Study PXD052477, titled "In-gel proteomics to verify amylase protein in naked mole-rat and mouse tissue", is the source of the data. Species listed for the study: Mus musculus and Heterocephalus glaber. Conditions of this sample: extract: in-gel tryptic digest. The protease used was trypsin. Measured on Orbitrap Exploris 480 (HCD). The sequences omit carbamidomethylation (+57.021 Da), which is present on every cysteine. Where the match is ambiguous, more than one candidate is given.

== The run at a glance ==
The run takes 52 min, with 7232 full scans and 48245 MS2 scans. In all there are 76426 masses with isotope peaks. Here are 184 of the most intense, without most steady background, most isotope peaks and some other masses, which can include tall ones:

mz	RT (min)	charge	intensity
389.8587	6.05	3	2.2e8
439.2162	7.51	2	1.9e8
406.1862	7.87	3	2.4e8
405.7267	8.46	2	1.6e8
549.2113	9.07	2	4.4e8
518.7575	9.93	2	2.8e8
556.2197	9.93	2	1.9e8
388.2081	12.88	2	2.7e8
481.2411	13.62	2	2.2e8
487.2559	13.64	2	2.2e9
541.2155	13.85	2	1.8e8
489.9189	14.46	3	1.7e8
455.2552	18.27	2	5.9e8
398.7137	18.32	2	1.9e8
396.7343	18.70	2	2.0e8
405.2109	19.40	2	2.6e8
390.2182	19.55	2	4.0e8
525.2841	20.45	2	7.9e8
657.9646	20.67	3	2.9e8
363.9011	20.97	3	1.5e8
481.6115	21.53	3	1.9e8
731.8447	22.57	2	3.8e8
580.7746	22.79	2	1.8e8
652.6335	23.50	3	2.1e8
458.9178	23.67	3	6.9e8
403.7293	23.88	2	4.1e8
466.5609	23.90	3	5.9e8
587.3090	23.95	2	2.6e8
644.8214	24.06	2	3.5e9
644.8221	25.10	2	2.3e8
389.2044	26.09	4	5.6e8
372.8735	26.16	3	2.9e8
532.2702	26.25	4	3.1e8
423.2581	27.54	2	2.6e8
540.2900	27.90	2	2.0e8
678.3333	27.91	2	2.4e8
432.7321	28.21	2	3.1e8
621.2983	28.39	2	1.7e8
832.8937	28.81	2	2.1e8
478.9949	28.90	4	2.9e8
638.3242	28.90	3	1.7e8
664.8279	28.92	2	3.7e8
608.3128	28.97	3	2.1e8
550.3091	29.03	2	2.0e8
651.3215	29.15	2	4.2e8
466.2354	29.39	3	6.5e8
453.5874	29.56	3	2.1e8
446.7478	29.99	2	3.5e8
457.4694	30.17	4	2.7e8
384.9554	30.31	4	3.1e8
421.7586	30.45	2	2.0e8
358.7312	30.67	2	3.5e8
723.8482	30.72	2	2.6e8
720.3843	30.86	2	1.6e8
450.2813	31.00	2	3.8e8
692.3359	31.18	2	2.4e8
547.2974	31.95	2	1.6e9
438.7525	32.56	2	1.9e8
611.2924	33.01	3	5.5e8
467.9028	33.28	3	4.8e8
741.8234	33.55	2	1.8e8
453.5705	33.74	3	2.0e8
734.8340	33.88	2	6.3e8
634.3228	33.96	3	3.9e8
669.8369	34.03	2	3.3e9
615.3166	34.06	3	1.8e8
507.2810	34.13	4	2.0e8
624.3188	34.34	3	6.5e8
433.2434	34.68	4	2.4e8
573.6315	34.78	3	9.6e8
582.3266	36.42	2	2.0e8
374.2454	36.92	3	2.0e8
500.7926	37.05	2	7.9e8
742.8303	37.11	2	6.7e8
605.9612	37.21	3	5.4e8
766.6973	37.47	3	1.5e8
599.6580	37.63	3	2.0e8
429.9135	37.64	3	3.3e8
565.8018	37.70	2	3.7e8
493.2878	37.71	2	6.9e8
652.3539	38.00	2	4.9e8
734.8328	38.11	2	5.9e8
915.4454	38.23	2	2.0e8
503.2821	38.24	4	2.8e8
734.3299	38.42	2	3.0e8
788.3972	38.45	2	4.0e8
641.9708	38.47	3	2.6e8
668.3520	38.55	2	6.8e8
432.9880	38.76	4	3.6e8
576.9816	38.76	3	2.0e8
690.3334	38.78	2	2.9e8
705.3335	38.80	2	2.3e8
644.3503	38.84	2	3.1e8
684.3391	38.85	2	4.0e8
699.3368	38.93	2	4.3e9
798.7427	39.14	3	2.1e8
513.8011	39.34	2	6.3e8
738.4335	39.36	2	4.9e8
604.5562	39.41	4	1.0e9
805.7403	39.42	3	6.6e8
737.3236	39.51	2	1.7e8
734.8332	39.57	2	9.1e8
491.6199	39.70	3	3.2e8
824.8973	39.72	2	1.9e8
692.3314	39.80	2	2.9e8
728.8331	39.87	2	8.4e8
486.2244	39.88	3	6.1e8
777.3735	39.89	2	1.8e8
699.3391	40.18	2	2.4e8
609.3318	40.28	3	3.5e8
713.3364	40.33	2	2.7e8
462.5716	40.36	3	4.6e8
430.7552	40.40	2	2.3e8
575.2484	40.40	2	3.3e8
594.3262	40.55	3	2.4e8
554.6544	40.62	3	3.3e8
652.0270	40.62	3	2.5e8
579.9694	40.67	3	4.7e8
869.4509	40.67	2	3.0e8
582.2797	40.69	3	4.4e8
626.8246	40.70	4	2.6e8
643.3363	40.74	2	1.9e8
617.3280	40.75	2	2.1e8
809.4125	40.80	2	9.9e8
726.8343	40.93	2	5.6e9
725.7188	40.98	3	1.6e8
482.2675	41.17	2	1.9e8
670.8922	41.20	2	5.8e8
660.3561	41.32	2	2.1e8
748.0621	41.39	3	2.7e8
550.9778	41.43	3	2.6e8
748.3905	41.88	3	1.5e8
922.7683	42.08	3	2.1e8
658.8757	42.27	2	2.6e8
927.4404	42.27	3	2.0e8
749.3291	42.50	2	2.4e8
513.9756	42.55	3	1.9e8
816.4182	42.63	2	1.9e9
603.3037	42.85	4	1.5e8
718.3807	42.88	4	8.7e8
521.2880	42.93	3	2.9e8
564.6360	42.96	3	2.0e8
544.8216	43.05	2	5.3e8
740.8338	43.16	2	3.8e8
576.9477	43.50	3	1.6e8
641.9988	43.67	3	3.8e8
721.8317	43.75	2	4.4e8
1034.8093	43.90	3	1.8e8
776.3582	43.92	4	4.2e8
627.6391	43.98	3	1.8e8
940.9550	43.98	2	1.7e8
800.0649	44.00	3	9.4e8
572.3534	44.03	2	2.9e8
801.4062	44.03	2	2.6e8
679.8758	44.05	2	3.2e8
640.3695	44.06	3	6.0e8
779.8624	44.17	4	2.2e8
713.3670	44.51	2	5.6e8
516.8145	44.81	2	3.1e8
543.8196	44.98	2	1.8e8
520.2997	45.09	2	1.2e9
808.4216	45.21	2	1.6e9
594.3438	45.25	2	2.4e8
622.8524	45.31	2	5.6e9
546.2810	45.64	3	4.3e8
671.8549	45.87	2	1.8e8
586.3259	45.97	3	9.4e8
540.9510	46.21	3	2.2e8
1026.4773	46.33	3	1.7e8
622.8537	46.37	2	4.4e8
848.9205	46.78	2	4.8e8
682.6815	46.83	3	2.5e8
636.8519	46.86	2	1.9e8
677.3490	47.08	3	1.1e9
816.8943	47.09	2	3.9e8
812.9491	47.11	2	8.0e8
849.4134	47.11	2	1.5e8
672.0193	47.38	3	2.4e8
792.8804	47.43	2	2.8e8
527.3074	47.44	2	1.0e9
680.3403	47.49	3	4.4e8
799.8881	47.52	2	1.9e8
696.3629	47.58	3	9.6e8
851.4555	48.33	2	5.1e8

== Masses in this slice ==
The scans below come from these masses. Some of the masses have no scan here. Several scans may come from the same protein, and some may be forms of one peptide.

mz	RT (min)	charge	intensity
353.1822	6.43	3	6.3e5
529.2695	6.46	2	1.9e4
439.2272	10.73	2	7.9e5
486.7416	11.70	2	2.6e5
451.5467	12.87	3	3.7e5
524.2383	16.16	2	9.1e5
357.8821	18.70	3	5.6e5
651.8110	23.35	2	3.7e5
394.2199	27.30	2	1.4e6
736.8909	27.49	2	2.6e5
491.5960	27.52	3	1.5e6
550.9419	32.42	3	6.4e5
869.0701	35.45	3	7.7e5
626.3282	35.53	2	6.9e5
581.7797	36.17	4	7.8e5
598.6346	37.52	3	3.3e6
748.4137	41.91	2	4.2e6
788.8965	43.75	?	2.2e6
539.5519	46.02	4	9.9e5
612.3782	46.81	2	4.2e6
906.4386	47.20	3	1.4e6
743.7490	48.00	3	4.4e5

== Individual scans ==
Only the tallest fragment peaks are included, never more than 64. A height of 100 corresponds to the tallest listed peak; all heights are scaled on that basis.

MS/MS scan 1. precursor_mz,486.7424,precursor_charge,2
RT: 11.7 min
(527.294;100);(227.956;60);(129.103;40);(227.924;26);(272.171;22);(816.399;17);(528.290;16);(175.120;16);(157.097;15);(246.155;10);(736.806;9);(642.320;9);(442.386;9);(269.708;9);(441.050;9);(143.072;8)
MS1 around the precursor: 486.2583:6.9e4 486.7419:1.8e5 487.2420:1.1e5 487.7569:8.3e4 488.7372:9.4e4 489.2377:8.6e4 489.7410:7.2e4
Candidates, best first: {"GVSSDPSPAR": "confident"}
What each peak is: 527.294 y5 | 129.103 a2 | 175.120 y1 | 157.097 b2 | 246.155 y2 | 642.320 y6

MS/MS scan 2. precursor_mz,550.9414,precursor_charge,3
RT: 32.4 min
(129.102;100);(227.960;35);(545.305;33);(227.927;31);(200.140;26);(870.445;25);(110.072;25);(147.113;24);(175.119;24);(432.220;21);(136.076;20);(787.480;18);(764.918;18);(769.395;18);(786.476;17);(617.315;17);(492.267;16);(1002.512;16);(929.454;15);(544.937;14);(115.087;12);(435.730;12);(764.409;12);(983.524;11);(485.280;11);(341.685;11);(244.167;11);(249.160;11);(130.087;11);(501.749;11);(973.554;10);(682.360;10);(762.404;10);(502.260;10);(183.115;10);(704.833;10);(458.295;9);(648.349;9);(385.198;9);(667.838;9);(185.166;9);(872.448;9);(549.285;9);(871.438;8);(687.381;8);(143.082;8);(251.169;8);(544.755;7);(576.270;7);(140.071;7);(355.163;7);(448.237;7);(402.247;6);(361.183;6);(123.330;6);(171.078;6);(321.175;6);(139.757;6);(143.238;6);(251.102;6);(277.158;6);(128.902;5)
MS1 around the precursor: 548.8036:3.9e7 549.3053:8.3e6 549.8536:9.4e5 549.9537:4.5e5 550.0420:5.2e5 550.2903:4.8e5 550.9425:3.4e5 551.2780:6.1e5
Candidates, best first: {"QTSTSYLTSHLAADR": "confident"}
What each peak is: 545.305 y5 | 870.445 y8 | 110.072 immonium H | 175.119 y1 | 432.220 y4 | 136.076 immonium Y | 769.395 y7 | 617.315 y11 2+ | 492.267 y9 2+ | 544.937 prec-H2O 3+ | 435.730 y8 2+ | 983.524 y9 | 341.685 y6 2+ | 682.360 y6 | 385.198 y7 2+ | 667.838 y12 2+ | 544.755 b10-H2O 2+ | 361.183 y3

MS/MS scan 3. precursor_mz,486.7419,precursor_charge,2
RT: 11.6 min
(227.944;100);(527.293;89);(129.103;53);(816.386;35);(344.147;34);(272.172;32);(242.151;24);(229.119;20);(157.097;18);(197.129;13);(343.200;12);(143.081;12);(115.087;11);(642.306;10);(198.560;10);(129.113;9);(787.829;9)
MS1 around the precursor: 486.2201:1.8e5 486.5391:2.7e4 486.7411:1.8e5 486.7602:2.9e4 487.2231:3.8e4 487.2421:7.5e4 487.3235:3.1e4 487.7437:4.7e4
Candidates, best first: {"GVSSDPSPAR": "possible"}
What each peak is: 527.293 y5 | 129.103 a2 | 816.386 y8 | 157.097 b2 | 129.113 immonium R

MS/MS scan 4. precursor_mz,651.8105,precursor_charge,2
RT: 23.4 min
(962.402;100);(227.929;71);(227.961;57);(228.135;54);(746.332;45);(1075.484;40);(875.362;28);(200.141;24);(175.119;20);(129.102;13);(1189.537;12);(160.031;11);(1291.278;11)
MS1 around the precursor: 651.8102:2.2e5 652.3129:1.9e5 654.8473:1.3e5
Candidates, best first: {"INISEGNCPE[+14.0157]R": "probable"}
What each peak is: 962.402 y8 | 228.135 b2 | 746.332 y6 | 1075.484 y9 | 875.362 y7 | 200.141 a2 | 175.119 y1 | 1189.537 y10

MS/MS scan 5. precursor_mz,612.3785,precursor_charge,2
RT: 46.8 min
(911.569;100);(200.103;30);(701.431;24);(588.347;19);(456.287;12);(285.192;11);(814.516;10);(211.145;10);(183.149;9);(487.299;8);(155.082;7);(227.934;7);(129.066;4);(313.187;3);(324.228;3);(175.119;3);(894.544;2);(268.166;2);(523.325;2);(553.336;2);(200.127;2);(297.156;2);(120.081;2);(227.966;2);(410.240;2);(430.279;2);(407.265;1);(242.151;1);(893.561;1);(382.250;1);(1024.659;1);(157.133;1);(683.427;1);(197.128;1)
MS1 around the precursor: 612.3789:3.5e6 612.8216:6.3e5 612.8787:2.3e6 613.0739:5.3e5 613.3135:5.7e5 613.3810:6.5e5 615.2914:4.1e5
Candidates, best first: {"AGALPLLTGAIAR": "confident"}
What each peak is: 911.569 y9 | 200.103 b3 | 701.431 y7 | 588.347 y6 | 456.287 y9 2+ | 285.192 a4 | 814.516 y8 | 211.145 internal LP | 183.149 internal LP-CO | 487.299 y5 | 129.066 b2 | 313.187 b4 | 324.228 internal LPL | 175.119 y1 | 894.544 y9-NH3 | 523.325 b6 | 553.336 internal PLLTGA | 410.240 b5 | 430.279 y4 | 242.151 internal GAL | 893.561 y9-H2O | 1024.659 y10 | 683.427 y7-H2O

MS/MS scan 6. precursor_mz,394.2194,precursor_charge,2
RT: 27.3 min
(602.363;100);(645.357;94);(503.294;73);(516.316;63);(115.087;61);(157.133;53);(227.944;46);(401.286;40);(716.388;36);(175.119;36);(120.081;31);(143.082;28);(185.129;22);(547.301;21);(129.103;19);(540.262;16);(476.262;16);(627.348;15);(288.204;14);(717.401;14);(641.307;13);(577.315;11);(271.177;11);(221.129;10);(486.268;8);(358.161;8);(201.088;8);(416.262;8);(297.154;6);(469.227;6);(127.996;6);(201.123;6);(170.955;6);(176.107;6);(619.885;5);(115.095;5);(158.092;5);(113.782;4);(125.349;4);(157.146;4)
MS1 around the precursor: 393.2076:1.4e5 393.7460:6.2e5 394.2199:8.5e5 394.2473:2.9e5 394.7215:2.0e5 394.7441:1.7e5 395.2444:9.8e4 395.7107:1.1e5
Candidates, best first: {"AAEDLLR": "confident"}
What each peak is: 645.357 y5 | 516.316 y4 | 115.087 a2 | 401.286 y3 | 716.388 y6 | 175.119 y1 | 143.082 b2 | 627.348 y5-H2O | 288.204 y2 | 271.177 y2-NH3 | 358.161 internal EDL | 201.088 internal AE | 158.092 y1-NH3

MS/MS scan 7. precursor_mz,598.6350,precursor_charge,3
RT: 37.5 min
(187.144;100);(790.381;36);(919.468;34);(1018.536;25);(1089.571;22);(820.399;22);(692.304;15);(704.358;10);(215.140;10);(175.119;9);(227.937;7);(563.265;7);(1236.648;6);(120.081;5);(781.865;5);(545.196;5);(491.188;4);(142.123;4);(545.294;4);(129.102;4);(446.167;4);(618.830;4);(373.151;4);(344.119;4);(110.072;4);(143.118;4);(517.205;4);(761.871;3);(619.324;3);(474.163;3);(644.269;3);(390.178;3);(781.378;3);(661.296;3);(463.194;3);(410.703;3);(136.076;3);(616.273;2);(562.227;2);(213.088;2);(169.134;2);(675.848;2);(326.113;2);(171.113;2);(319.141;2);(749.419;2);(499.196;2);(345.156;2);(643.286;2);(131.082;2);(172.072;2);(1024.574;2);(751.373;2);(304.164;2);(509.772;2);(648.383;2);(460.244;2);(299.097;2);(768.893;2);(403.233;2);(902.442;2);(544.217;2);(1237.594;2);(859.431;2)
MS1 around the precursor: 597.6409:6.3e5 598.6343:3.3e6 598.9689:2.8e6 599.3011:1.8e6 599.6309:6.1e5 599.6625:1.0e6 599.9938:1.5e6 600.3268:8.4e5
Candidates, best first: {"TIGDGNFAVVKECVER": "confident"}
What each peak is: 187.144 a2 | 790.381 y14 2+ | 919.468 y7 | 1018.536 y8 | 1089.571 y9 | 820.399 y6 | 692.304 y5 | 704.358 y12 2+ | 215.140 b2 | 175.119 y1 | 563.265 y4 | 1236.648 y10 | 120.081 immonium F | 781.865 y14-NH3 2+ | 545.294 y9 2+ | 618.830 y10 2+ | 344.119 internal GDGN | 143.118 internal IG-CO | 761.871 y13 2+ | 390.178 internal GNFA | 781.378 y14-H2O 2+ | 410.703 y6 2+ | 675.848 y11 2+ | 171.113 internal IG | 319.141 internal GNF | 172.072 internal GN | 304.164 y2 | 509.772 y8 2+ | 460.244 y7 2+ | 403.233 y3 | 902.442 y7-NH3

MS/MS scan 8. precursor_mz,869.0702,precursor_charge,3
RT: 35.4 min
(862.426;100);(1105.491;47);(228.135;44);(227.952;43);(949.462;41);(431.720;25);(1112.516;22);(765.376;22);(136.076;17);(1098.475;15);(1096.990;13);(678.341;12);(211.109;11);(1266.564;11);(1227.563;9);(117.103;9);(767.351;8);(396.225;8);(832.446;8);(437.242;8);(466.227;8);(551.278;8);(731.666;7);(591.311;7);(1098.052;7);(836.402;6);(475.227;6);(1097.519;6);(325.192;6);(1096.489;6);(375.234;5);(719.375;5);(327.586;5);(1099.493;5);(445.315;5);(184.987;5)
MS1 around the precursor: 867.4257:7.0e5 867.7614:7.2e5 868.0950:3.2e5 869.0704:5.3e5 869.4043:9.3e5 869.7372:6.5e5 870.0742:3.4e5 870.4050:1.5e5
Candidates, best first: {"VQPAPPELNSESEDYSPSSSETVR": "confident"}
What each peak is: 862.426 y8 | 1105.491 y20 2+ | 228.135 b2 | 949.462 y9 | 431.720 y8 2+ | 1112.516 y10 | 765.376 y7 | 136.076 immonium Y | 1096.990 y20-NH3 2+ | 678.341 y6 | 211.109 b2-NH3 | 1227.563 y11 | 396.225 b4 | 832.446 b8 | 437.242 internal PPEL | 466.227 y9-H2O 2+ | 591.311 y5 | 475.227 y9 2+ | 325.192 b3 | 1096.489 y20-H2O 2+ | 375.234 y3 | 719.375 b7

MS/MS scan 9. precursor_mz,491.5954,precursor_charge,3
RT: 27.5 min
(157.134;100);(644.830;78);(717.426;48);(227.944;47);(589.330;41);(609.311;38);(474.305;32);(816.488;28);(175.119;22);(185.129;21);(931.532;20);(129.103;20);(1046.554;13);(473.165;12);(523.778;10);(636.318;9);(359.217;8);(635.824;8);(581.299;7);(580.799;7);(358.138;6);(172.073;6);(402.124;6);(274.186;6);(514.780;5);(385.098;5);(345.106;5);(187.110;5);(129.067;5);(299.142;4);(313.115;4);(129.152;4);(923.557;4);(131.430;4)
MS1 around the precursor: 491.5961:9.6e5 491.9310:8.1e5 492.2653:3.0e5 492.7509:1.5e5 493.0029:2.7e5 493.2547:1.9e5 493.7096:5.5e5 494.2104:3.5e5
Candidates, best first: {"AIAGNDDVKDSIVR": "confident"}
What each peak is: 157.134 a2 | 644.830 y12 2+ | 717.426 y6 | 589.330 y5 | 609.311 y11 2+ | 474.305 y4 | 816.488 y7 | 175.119 y1 | 185.129 b2 | 931.532 y8 | 1046.554 y9 | 523.778 y9 2+ | 636.318 y12-NH3 2+ | 359.217 y6 2+ | 635.824 y12-H2O 2+ | 581.299 y10 2+ M+1 | 580.799 y10 2+ | 358.138 internal AGND | 172.073 internal GN | 402.124 internal GNDD | 274.186 y2 | 345.106 internal NDD | 129.067 internal AG

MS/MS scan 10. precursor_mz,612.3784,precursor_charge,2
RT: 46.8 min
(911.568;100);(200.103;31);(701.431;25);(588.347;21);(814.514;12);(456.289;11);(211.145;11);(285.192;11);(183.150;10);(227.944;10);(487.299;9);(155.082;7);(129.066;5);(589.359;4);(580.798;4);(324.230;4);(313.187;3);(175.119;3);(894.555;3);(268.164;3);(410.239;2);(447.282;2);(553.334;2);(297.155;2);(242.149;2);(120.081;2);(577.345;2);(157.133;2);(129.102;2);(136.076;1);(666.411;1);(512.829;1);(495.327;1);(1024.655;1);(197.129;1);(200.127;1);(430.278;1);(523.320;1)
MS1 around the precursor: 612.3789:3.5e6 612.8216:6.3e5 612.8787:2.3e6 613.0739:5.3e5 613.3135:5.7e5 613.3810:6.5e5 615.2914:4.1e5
The same precursor as scan 5 and at about the same time. The peaks in common include that scan's y4, y5, y6, y7, y8, y9, y9 2+ and y10.
Candidates, best first: {"AGALPLLTGAIAR": "confident"}
What each peak is: 911.568 y9 | 200.103 b3 | 701.431 y7 | 588.347 y6 | 814.514 y8 | 456.289 y9 2+ | 211.145 internal LP | 285.192 a4 | 183.150 internal LP-CO | 487.299 y5 | 129.066 b2 | 324.230 internal LPL | 313.187 b4 | 175.119 y1 | 410.239 b5 | 447.282 y9-H2O 2+ | 553.334 internal PLLTGA | 242.149 internal GAL | 512.829 y10 2+ | 495.327 a6 | 1024.655 y10 | 430.278 y4 | 523.320 b6

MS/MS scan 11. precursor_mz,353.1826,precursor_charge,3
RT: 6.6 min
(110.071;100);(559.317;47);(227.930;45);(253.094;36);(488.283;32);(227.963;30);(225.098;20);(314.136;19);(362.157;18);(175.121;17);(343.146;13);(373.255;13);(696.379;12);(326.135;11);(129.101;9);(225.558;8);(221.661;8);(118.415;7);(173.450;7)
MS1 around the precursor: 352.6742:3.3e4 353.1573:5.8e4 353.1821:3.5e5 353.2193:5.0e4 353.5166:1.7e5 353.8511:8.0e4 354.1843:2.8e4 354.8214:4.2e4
Candidates, best first: {"HSHHADVVR": "confident"}
What each peak is: 110.071 immonium H | 559.317 y5 | 488.283 y4 | 225.098 b2 | 362.157 b3 | 175.121 y1 | 343.146 b6 2+ | 373.255 y3 | 696.379 y6

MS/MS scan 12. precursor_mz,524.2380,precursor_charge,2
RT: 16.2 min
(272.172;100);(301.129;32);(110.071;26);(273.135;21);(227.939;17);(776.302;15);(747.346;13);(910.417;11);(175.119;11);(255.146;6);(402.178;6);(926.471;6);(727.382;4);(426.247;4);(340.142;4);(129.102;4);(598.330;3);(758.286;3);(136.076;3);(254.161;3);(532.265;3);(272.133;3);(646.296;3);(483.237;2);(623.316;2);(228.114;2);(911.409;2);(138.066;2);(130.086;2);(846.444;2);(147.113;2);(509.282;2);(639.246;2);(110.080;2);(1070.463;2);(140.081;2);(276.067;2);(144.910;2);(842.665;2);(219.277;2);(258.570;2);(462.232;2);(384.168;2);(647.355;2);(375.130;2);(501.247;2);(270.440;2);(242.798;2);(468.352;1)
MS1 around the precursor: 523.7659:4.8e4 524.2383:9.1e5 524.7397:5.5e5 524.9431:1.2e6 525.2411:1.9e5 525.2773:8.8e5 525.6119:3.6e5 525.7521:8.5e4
Candidates, best first: {"HYTVCDPR": "confident"}
What each peak is: 272.172 y2 | 301.129 b2 | 110.071 immonium H | 273.135 a2 | 776.302 b6 | 747.346 y6 | 910.417 y7 | 175.119 y1 | 255.146 y2-NH3 | 402.178 b3 | 758.286 b6-H2O | 136.076 immonium Y | 254.161 y2-H2O | 646.296 y5 | 483.237 b4-H2O | 276.067 internal CD | 384.168 b3-H2O | 501.247 b4
Probably co-isolated: RTPATAEAQHVTYK [z=3] - 147.113 y1 | 426.247 b4 | 598.330 b6 | 647.355 y5 | 846.444 y7 | 926.471 b9

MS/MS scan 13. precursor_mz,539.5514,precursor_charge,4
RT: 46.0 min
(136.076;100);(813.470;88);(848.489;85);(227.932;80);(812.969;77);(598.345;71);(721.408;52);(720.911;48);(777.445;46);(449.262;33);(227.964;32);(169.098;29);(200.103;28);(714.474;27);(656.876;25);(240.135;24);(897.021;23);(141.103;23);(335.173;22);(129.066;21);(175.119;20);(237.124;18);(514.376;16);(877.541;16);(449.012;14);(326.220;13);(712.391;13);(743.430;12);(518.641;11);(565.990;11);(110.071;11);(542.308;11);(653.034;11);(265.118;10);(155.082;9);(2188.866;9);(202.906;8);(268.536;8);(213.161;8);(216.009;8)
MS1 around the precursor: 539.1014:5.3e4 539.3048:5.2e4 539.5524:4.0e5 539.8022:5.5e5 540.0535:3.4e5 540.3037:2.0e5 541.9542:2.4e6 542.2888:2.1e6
Candidates, best first: {"AGAYPAALQAYRDGVHILLR": "confident"}
What each peak is: 136.076 immonium Y | 813.470 y14 2+ M+1 | 848.489 y15 2+ | 812.969 y14 2+ | 598.345 y16 3+ | 721.408 y12 2+ M+1 | 720.911 y12 2+ | 777.445 y13 2+ | 169.098 internal PA | 200.103 b3 | 656.876 y11 2+ | 240.135 internal PAA | 897.021 y16 2+ | 141.103 internal PA-CO | 129.066 b2 | 175.119 y1 | 514.376 y4 | 326.220 y5 2+ | 712.391 y12-NH3 2+ | 518.641 y13 3+ | 565.990 y15 3+ | 110.071 immonium H | 542.308 y14 3+

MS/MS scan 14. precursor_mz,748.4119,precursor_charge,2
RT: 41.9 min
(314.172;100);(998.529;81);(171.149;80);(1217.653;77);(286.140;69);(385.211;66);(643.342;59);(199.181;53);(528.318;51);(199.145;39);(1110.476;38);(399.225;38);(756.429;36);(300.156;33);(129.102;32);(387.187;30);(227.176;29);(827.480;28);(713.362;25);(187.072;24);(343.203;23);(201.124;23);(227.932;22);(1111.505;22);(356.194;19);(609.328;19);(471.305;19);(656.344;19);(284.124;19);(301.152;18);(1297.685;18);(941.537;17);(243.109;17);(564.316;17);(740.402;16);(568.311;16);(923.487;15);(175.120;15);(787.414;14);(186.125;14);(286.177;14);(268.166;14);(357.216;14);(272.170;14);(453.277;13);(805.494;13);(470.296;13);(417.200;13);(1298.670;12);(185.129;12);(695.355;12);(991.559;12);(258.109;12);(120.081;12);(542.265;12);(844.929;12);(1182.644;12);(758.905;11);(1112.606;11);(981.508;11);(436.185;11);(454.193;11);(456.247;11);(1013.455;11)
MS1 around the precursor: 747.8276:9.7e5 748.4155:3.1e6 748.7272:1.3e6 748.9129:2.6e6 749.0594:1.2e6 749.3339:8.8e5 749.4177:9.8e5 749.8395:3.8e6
Candidates, best first: no reliable match

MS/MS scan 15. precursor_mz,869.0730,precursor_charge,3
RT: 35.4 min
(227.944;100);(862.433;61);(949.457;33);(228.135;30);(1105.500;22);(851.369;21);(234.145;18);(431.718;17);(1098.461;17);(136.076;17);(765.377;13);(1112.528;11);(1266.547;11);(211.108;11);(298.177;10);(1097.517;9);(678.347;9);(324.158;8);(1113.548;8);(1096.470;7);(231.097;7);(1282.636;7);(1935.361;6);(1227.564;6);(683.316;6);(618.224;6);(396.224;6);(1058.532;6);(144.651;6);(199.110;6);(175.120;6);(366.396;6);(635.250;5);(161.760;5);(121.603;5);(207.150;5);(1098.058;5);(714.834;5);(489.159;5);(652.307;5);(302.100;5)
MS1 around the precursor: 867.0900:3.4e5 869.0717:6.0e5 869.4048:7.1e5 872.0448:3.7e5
Same precursor as scan 8 and at about the same time. Recurring here: that scan's y6, y7, y8, y8 2+, y9, y10, y11 and y20 2+.
Candidates, best first: {"VQPAPPELNSESEDYSPSSSETVR": "probable"}
What each peak is: 862.433 y8 | 949.457 y9 | 228.135 b2 | 1105.500 y20 2+ | 431.718 y8 2+ | 136.076 immonium Y | 765.377 y7 | 1112.528 y10 | 211.108 b2-NH3 | 678.347 y6 | 324.158 internal PPE | 231.097 internal ET | 1227.564 y11 | 396.224 b4 | 175.120 y1

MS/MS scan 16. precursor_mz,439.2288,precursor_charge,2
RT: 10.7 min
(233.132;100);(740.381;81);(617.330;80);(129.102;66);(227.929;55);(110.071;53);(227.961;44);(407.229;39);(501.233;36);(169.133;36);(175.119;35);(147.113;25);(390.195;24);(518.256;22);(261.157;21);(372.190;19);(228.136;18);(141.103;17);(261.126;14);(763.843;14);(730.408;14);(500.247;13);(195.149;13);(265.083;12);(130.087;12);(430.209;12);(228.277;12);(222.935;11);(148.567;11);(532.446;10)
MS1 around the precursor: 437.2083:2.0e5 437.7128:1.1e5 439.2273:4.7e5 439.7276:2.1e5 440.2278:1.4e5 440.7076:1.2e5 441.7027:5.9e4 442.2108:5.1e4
Candidates, best first: {"M[+15.9949]IVQENK": "confident"}
What each peak is: 233.132 a2 | 617.330 y5 | 129.102 y1-H2O | 407.229 prec-CH4SO 2+ | 501.233 y4-NH3 | 147.113 y1 | 390.195 y3 | 518.256 y4 | 261.157 y2 | 372.190 y3-H2O | 228.136 internal VQ | 261.126 b2 | 730.408 y6 | 500.247 y4-H2O | 130.087 y1-NH3

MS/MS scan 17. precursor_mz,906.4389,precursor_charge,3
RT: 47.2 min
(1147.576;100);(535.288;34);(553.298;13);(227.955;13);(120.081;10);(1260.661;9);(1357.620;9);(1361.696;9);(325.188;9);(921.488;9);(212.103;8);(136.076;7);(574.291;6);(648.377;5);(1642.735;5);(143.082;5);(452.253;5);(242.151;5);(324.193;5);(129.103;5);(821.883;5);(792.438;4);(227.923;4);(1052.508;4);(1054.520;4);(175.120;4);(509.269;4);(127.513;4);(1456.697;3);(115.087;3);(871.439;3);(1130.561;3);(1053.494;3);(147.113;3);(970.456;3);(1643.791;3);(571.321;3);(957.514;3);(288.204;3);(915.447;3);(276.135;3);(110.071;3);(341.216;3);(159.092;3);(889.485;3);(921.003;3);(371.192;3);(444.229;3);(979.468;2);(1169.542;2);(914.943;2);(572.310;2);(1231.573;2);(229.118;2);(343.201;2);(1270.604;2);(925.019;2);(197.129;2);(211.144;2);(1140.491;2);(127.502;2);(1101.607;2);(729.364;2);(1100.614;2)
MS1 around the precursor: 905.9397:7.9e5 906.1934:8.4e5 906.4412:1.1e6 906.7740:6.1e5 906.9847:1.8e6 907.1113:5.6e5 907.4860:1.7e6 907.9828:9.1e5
Candidates, best first: {"AALDSGVFQSVWVSTDHDEIENVAK": "confident"}
What each peak is: 120.081 immonium F | 1357.620 y12 | 143.082 b2 | 129.103 y1-H2O | 821.883 y14 2+ | 1052.508 y18 2+ | 1054.520 y9 | 1456.697 y13 | 115.087 a2 | 871.439 y15 2+ | 1130.561 y20 2+ | 147.113 y1 | 970.456 y17-NH3 2+ | 915.447 y16 2+ M+1 | 110.071 immonium H | 159.092 immonium W | 371.192 b4 | 1169.542 y10 | 914.943 y16 2+ | 1231.573 y22 2+ | 343.201 a4 | 1270.604 y11

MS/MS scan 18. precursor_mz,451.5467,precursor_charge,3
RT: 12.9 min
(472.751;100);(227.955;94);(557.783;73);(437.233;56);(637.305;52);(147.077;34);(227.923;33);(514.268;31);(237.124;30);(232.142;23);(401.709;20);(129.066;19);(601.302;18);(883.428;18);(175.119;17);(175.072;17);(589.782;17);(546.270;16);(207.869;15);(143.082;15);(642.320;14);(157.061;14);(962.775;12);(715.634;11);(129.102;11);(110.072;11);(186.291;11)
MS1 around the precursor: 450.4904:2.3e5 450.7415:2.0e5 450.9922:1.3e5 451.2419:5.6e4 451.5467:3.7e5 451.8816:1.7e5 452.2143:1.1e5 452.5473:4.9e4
Candidates, best first: {"SSSM[+15.9949]AAGLERN[+0.9840]GR": "confident"}
What each peak is: 472.751 y9 2+ | 557.783 y11-CH4SO 2+ | 437.233 y8 2+ | 147.077 a2 | 514.268 y10-CH4SO 2+ | 232.142 y2 | 401.709 y7 2+ | 129.066 internal AG | 175.119 y1 | 175.072 b2 | 589.782 y11 2+ | 546.270 y10 2+ | 143.082 internal AA | 157.061 b2-H2O

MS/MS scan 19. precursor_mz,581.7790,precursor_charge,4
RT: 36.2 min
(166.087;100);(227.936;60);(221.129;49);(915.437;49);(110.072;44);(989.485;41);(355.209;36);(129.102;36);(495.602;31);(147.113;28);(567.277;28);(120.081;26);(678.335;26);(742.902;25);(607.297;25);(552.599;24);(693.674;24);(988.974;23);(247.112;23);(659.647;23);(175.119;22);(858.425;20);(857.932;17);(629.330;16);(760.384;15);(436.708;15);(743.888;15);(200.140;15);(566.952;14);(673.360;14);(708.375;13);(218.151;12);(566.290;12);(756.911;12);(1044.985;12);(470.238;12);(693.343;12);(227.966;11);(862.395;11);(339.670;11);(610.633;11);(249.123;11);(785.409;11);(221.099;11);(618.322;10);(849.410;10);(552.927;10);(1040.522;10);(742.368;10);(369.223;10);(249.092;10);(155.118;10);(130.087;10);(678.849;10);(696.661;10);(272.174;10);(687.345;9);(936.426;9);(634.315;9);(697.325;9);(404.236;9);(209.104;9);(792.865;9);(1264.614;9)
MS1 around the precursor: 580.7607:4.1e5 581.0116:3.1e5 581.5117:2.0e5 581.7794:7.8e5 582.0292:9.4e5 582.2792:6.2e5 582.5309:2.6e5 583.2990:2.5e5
Candidates, best first: {"VM[+15.9949]TFDDDIRVPFGHAHDHAK": "confident"}
What each peak is: 915.437 y16 2+ | 110.072 immonium H | 355.209 y3 | 129.102 y1-H2O | 495.602 y13 3+ | 147.113 y1 | 120.081 immonium F | 678.335 y6 | 742.902 y13 2+ | 607.297 y5 | 693.674 y18 3+ M+1 | 988.974 y17 2+ | 247.112 b2 | 659.647 y17 3+ | 857.932 y15 2+ | 436.708 y8 2+ | 200.140 y2-H2O | 218.151 y2 | 1044.985 b18-H2O 2+ | 470.238 y4 | 693.343 y18 3+ | 339.670 y6 2+ | 610.633 y16 3+ | 849.410 y15-NH3 2+ | 130.087 y1-NH3

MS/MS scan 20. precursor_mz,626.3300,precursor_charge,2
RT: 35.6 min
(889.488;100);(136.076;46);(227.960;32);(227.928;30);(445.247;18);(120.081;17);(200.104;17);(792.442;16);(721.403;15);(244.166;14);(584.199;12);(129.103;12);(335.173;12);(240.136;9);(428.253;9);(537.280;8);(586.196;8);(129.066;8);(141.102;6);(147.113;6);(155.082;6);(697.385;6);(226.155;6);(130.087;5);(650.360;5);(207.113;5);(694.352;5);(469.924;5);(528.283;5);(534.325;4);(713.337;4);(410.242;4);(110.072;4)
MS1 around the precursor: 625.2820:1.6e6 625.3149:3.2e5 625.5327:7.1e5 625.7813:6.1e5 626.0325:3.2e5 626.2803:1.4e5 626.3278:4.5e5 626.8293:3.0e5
Compared with scan 13, this peptide measures about 903.53 Da lighter. Recurring here: scan 13's b2 and b3. Shifted by that mass, divided by the ion's charge: scan 13's y16 2+ to 445.247 (y8 2+ here).
Candidates, best first: {"AGAYPAALQAYR": "confident"}
What each peak is: 889.488 y8 | 136.076 immonium Y | 445.247 y8 2+ | 200.104 b3 | 792.442 y7 | 721.403 y6 | 240.136 internal PAA | 537.280 y4 | 129.066 b2 | 650.360 y5

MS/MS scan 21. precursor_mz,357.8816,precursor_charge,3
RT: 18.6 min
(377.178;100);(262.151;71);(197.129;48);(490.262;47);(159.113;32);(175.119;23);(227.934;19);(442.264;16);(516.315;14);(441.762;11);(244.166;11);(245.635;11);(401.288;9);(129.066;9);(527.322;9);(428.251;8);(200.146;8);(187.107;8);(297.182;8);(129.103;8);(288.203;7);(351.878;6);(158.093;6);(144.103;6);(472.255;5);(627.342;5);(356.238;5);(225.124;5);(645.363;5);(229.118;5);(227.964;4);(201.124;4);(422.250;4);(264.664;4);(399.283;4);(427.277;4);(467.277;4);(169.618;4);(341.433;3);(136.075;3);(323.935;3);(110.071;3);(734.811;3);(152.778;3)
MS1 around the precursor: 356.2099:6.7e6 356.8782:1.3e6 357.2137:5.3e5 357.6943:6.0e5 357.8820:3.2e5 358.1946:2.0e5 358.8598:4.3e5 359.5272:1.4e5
Relative to scan 6, this peptide measures about 284.20 Da heavier. Recurring here: scan 6's y1, y2, y3, y4 and y5. Shifted by that mass: scan 6's b2 to 427.277 (b4 here).
Candidates, best first: {"RKAAEDLLR": "probable"}
What each peak is: 175.119 y1 | 516.315 y4 | 401.288 y3 | 288.203 y2 | 351.878 prec-H2O 3+ | 158.093 y1-NH3 | 627.342 y5-H2O | 356.238 b3 | 645.363 y5 | 399.283 a4 | 427.277 b4 | 169.618 b3-H2O 2+

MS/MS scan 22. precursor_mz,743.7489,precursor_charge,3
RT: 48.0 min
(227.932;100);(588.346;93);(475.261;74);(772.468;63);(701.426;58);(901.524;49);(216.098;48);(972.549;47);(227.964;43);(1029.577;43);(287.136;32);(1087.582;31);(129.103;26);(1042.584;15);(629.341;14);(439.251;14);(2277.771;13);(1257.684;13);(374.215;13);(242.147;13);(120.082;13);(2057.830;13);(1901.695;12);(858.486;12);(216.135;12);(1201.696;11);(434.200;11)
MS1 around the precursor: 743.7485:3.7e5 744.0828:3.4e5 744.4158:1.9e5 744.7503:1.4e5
Candidates, best first: {"SQAFSKPILDLGAEALITQAR": "confident"}
What each peak is: 588.346 y5 | 475.261 y4 | 772.468 y7 | 701.426 y6 | 901.524 y8 | 216.098 b2 | 972.549 b9 | 1029.577 y10 | 287.136 b3 | 1087.582 b10 | 629.341 b12 2+ | 1257.684 b12 | 374.215 y3 | 120.082 immonium F | 216.135 internal SK | 434.200 b4

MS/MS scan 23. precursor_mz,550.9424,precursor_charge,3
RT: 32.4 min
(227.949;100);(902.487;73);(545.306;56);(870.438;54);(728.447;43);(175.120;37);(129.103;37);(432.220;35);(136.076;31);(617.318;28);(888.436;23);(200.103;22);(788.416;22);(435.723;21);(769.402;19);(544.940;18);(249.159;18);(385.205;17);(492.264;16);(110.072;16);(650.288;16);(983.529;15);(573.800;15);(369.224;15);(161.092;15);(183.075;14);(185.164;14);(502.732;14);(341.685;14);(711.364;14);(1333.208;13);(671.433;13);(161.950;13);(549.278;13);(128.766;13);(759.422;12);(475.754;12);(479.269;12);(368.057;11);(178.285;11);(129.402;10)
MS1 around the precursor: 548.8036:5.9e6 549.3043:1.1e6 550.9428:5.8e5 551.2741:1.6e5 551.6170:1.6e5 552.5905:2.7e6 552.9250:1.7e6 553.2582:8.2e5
The same precursor as scan 2 and at about the same time. Shared peaks include scan 2's y6 2+, y7, y7 2+, y8, y8 2+, y9, y9 2+ and y11 2+.
Candidates, best first: {"QTSTSYLTSHLAADR": "confident"}
What each peak is: 545.306 y5 | 870.438 y8 | 175.120 y1 | 432.220 y4 | 136.076 immonium Y | 617.318 y11 2+ | 435.723 y8 2+ | 769.402 y7 | 544.940 prec-H2O 3+ | 385.205 y7 2+ | 492.264 y9 2+ | 110.072 immonium H | 650.288 b6-H2O | 983.529 y9 | 573.800 y10 2+ | 341.685 y6 2+ | 711.364 y13 2+

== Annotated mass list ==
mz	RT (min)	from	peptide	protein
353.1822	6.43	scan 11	HSHHADVVR	Armadillo repeat-containing protein 6 (G5C5B8)
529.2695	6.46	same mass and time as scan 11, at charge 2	HSHHADVVR	Armadillo repeat-containing protein 6 (G5C5B8)
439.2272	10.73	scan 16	M[+15.9949]IVQENK	Armadillo repeat-containing protein 6 (G5C5B8)
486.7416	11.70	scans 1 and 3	GVSSDPSPAR	Snx15
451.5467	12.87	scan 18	SSSM[+15.9949]AAGLERN[+0.9840]GR	Baiap2
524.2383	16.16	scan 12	HYTVCDPR	Snx15
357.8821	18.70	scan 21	RKAAEDLLR	Snx15
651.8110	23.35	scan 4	INISEGNCPE[+14.0157]R	Pcbp1 (or a close relative)
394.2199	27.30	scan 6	AAEDLLR	Snx15
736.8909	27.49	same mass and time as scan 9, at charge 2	AIAGNDDVKDSIVR	Armadillo repeat-containing protein 6 (G5C5B8)
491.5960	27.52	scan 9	AIAGNDDVKDSIVR	Armadillo repeat-containing protein 6 (G5C5B8)
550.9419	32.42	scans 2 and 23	QTSTSYLTSHLAADR	Csnk1g1
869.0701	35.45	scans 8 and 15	VQPAPPELNSESEDYSPSSSETVR	Dclk1
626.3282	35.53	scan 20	AGAYPAALQAYR	Snx15
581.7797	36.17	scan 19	VM[+15.9949]TFDDDIRVPFGHAHDHAK	Armadillo repeat-containing protein 6 (G5C5B8)
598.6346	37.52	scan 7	TIGDGNFAVVKECVER	Dclk1
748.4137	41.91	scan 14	not assigned	-
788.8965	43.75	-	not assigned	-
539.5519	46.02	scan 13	AGAYPAALQAYRDGVHILLR	Snx15
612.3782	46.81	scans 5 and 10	AGALPLLTGAIAR	Armadillo repeat-containing protein 6 (G5C5B8)
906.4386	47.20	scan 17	AALDSGVFQSVWVSTDHDEIENVAK	N-acylneuraminate cytidylyltransferase (G5BEG5)
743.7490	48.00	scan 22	SQAFSKPILDLGAEALITQAR	Armadillo repeat-containing protein 6 (G5C5B8)

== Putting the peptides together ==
- Scans 1, 6, 12, 13, 20 and 21: 6 peptides of Sorting nexin-15 (Snx15, A0AAX6QYL7, Heterocephalus glaber). These scans cover residues 12-19, 97-105 and 302-331 of its 359 residues. Scan 3 may belong here too.
- Scans 5, 9, 10, 11, 16, 19 and 22: 6 peptides of Armadillo repeat-containing protein 6 (GW7_11675, G5C5B8, Heterocephalus glaber). These scans cover residues 194-215, 223-249, 320-333 and 412-432 of its 468 residues.
- Scans 7, 8 and 15: 2 peptides of Serine/threonine-protein kinase DCLK1 (Dclk1, A0AAX6PLT0, Heterocephalus glaber). These scans cover residues 395-410 and 711-734 of its 740 residues.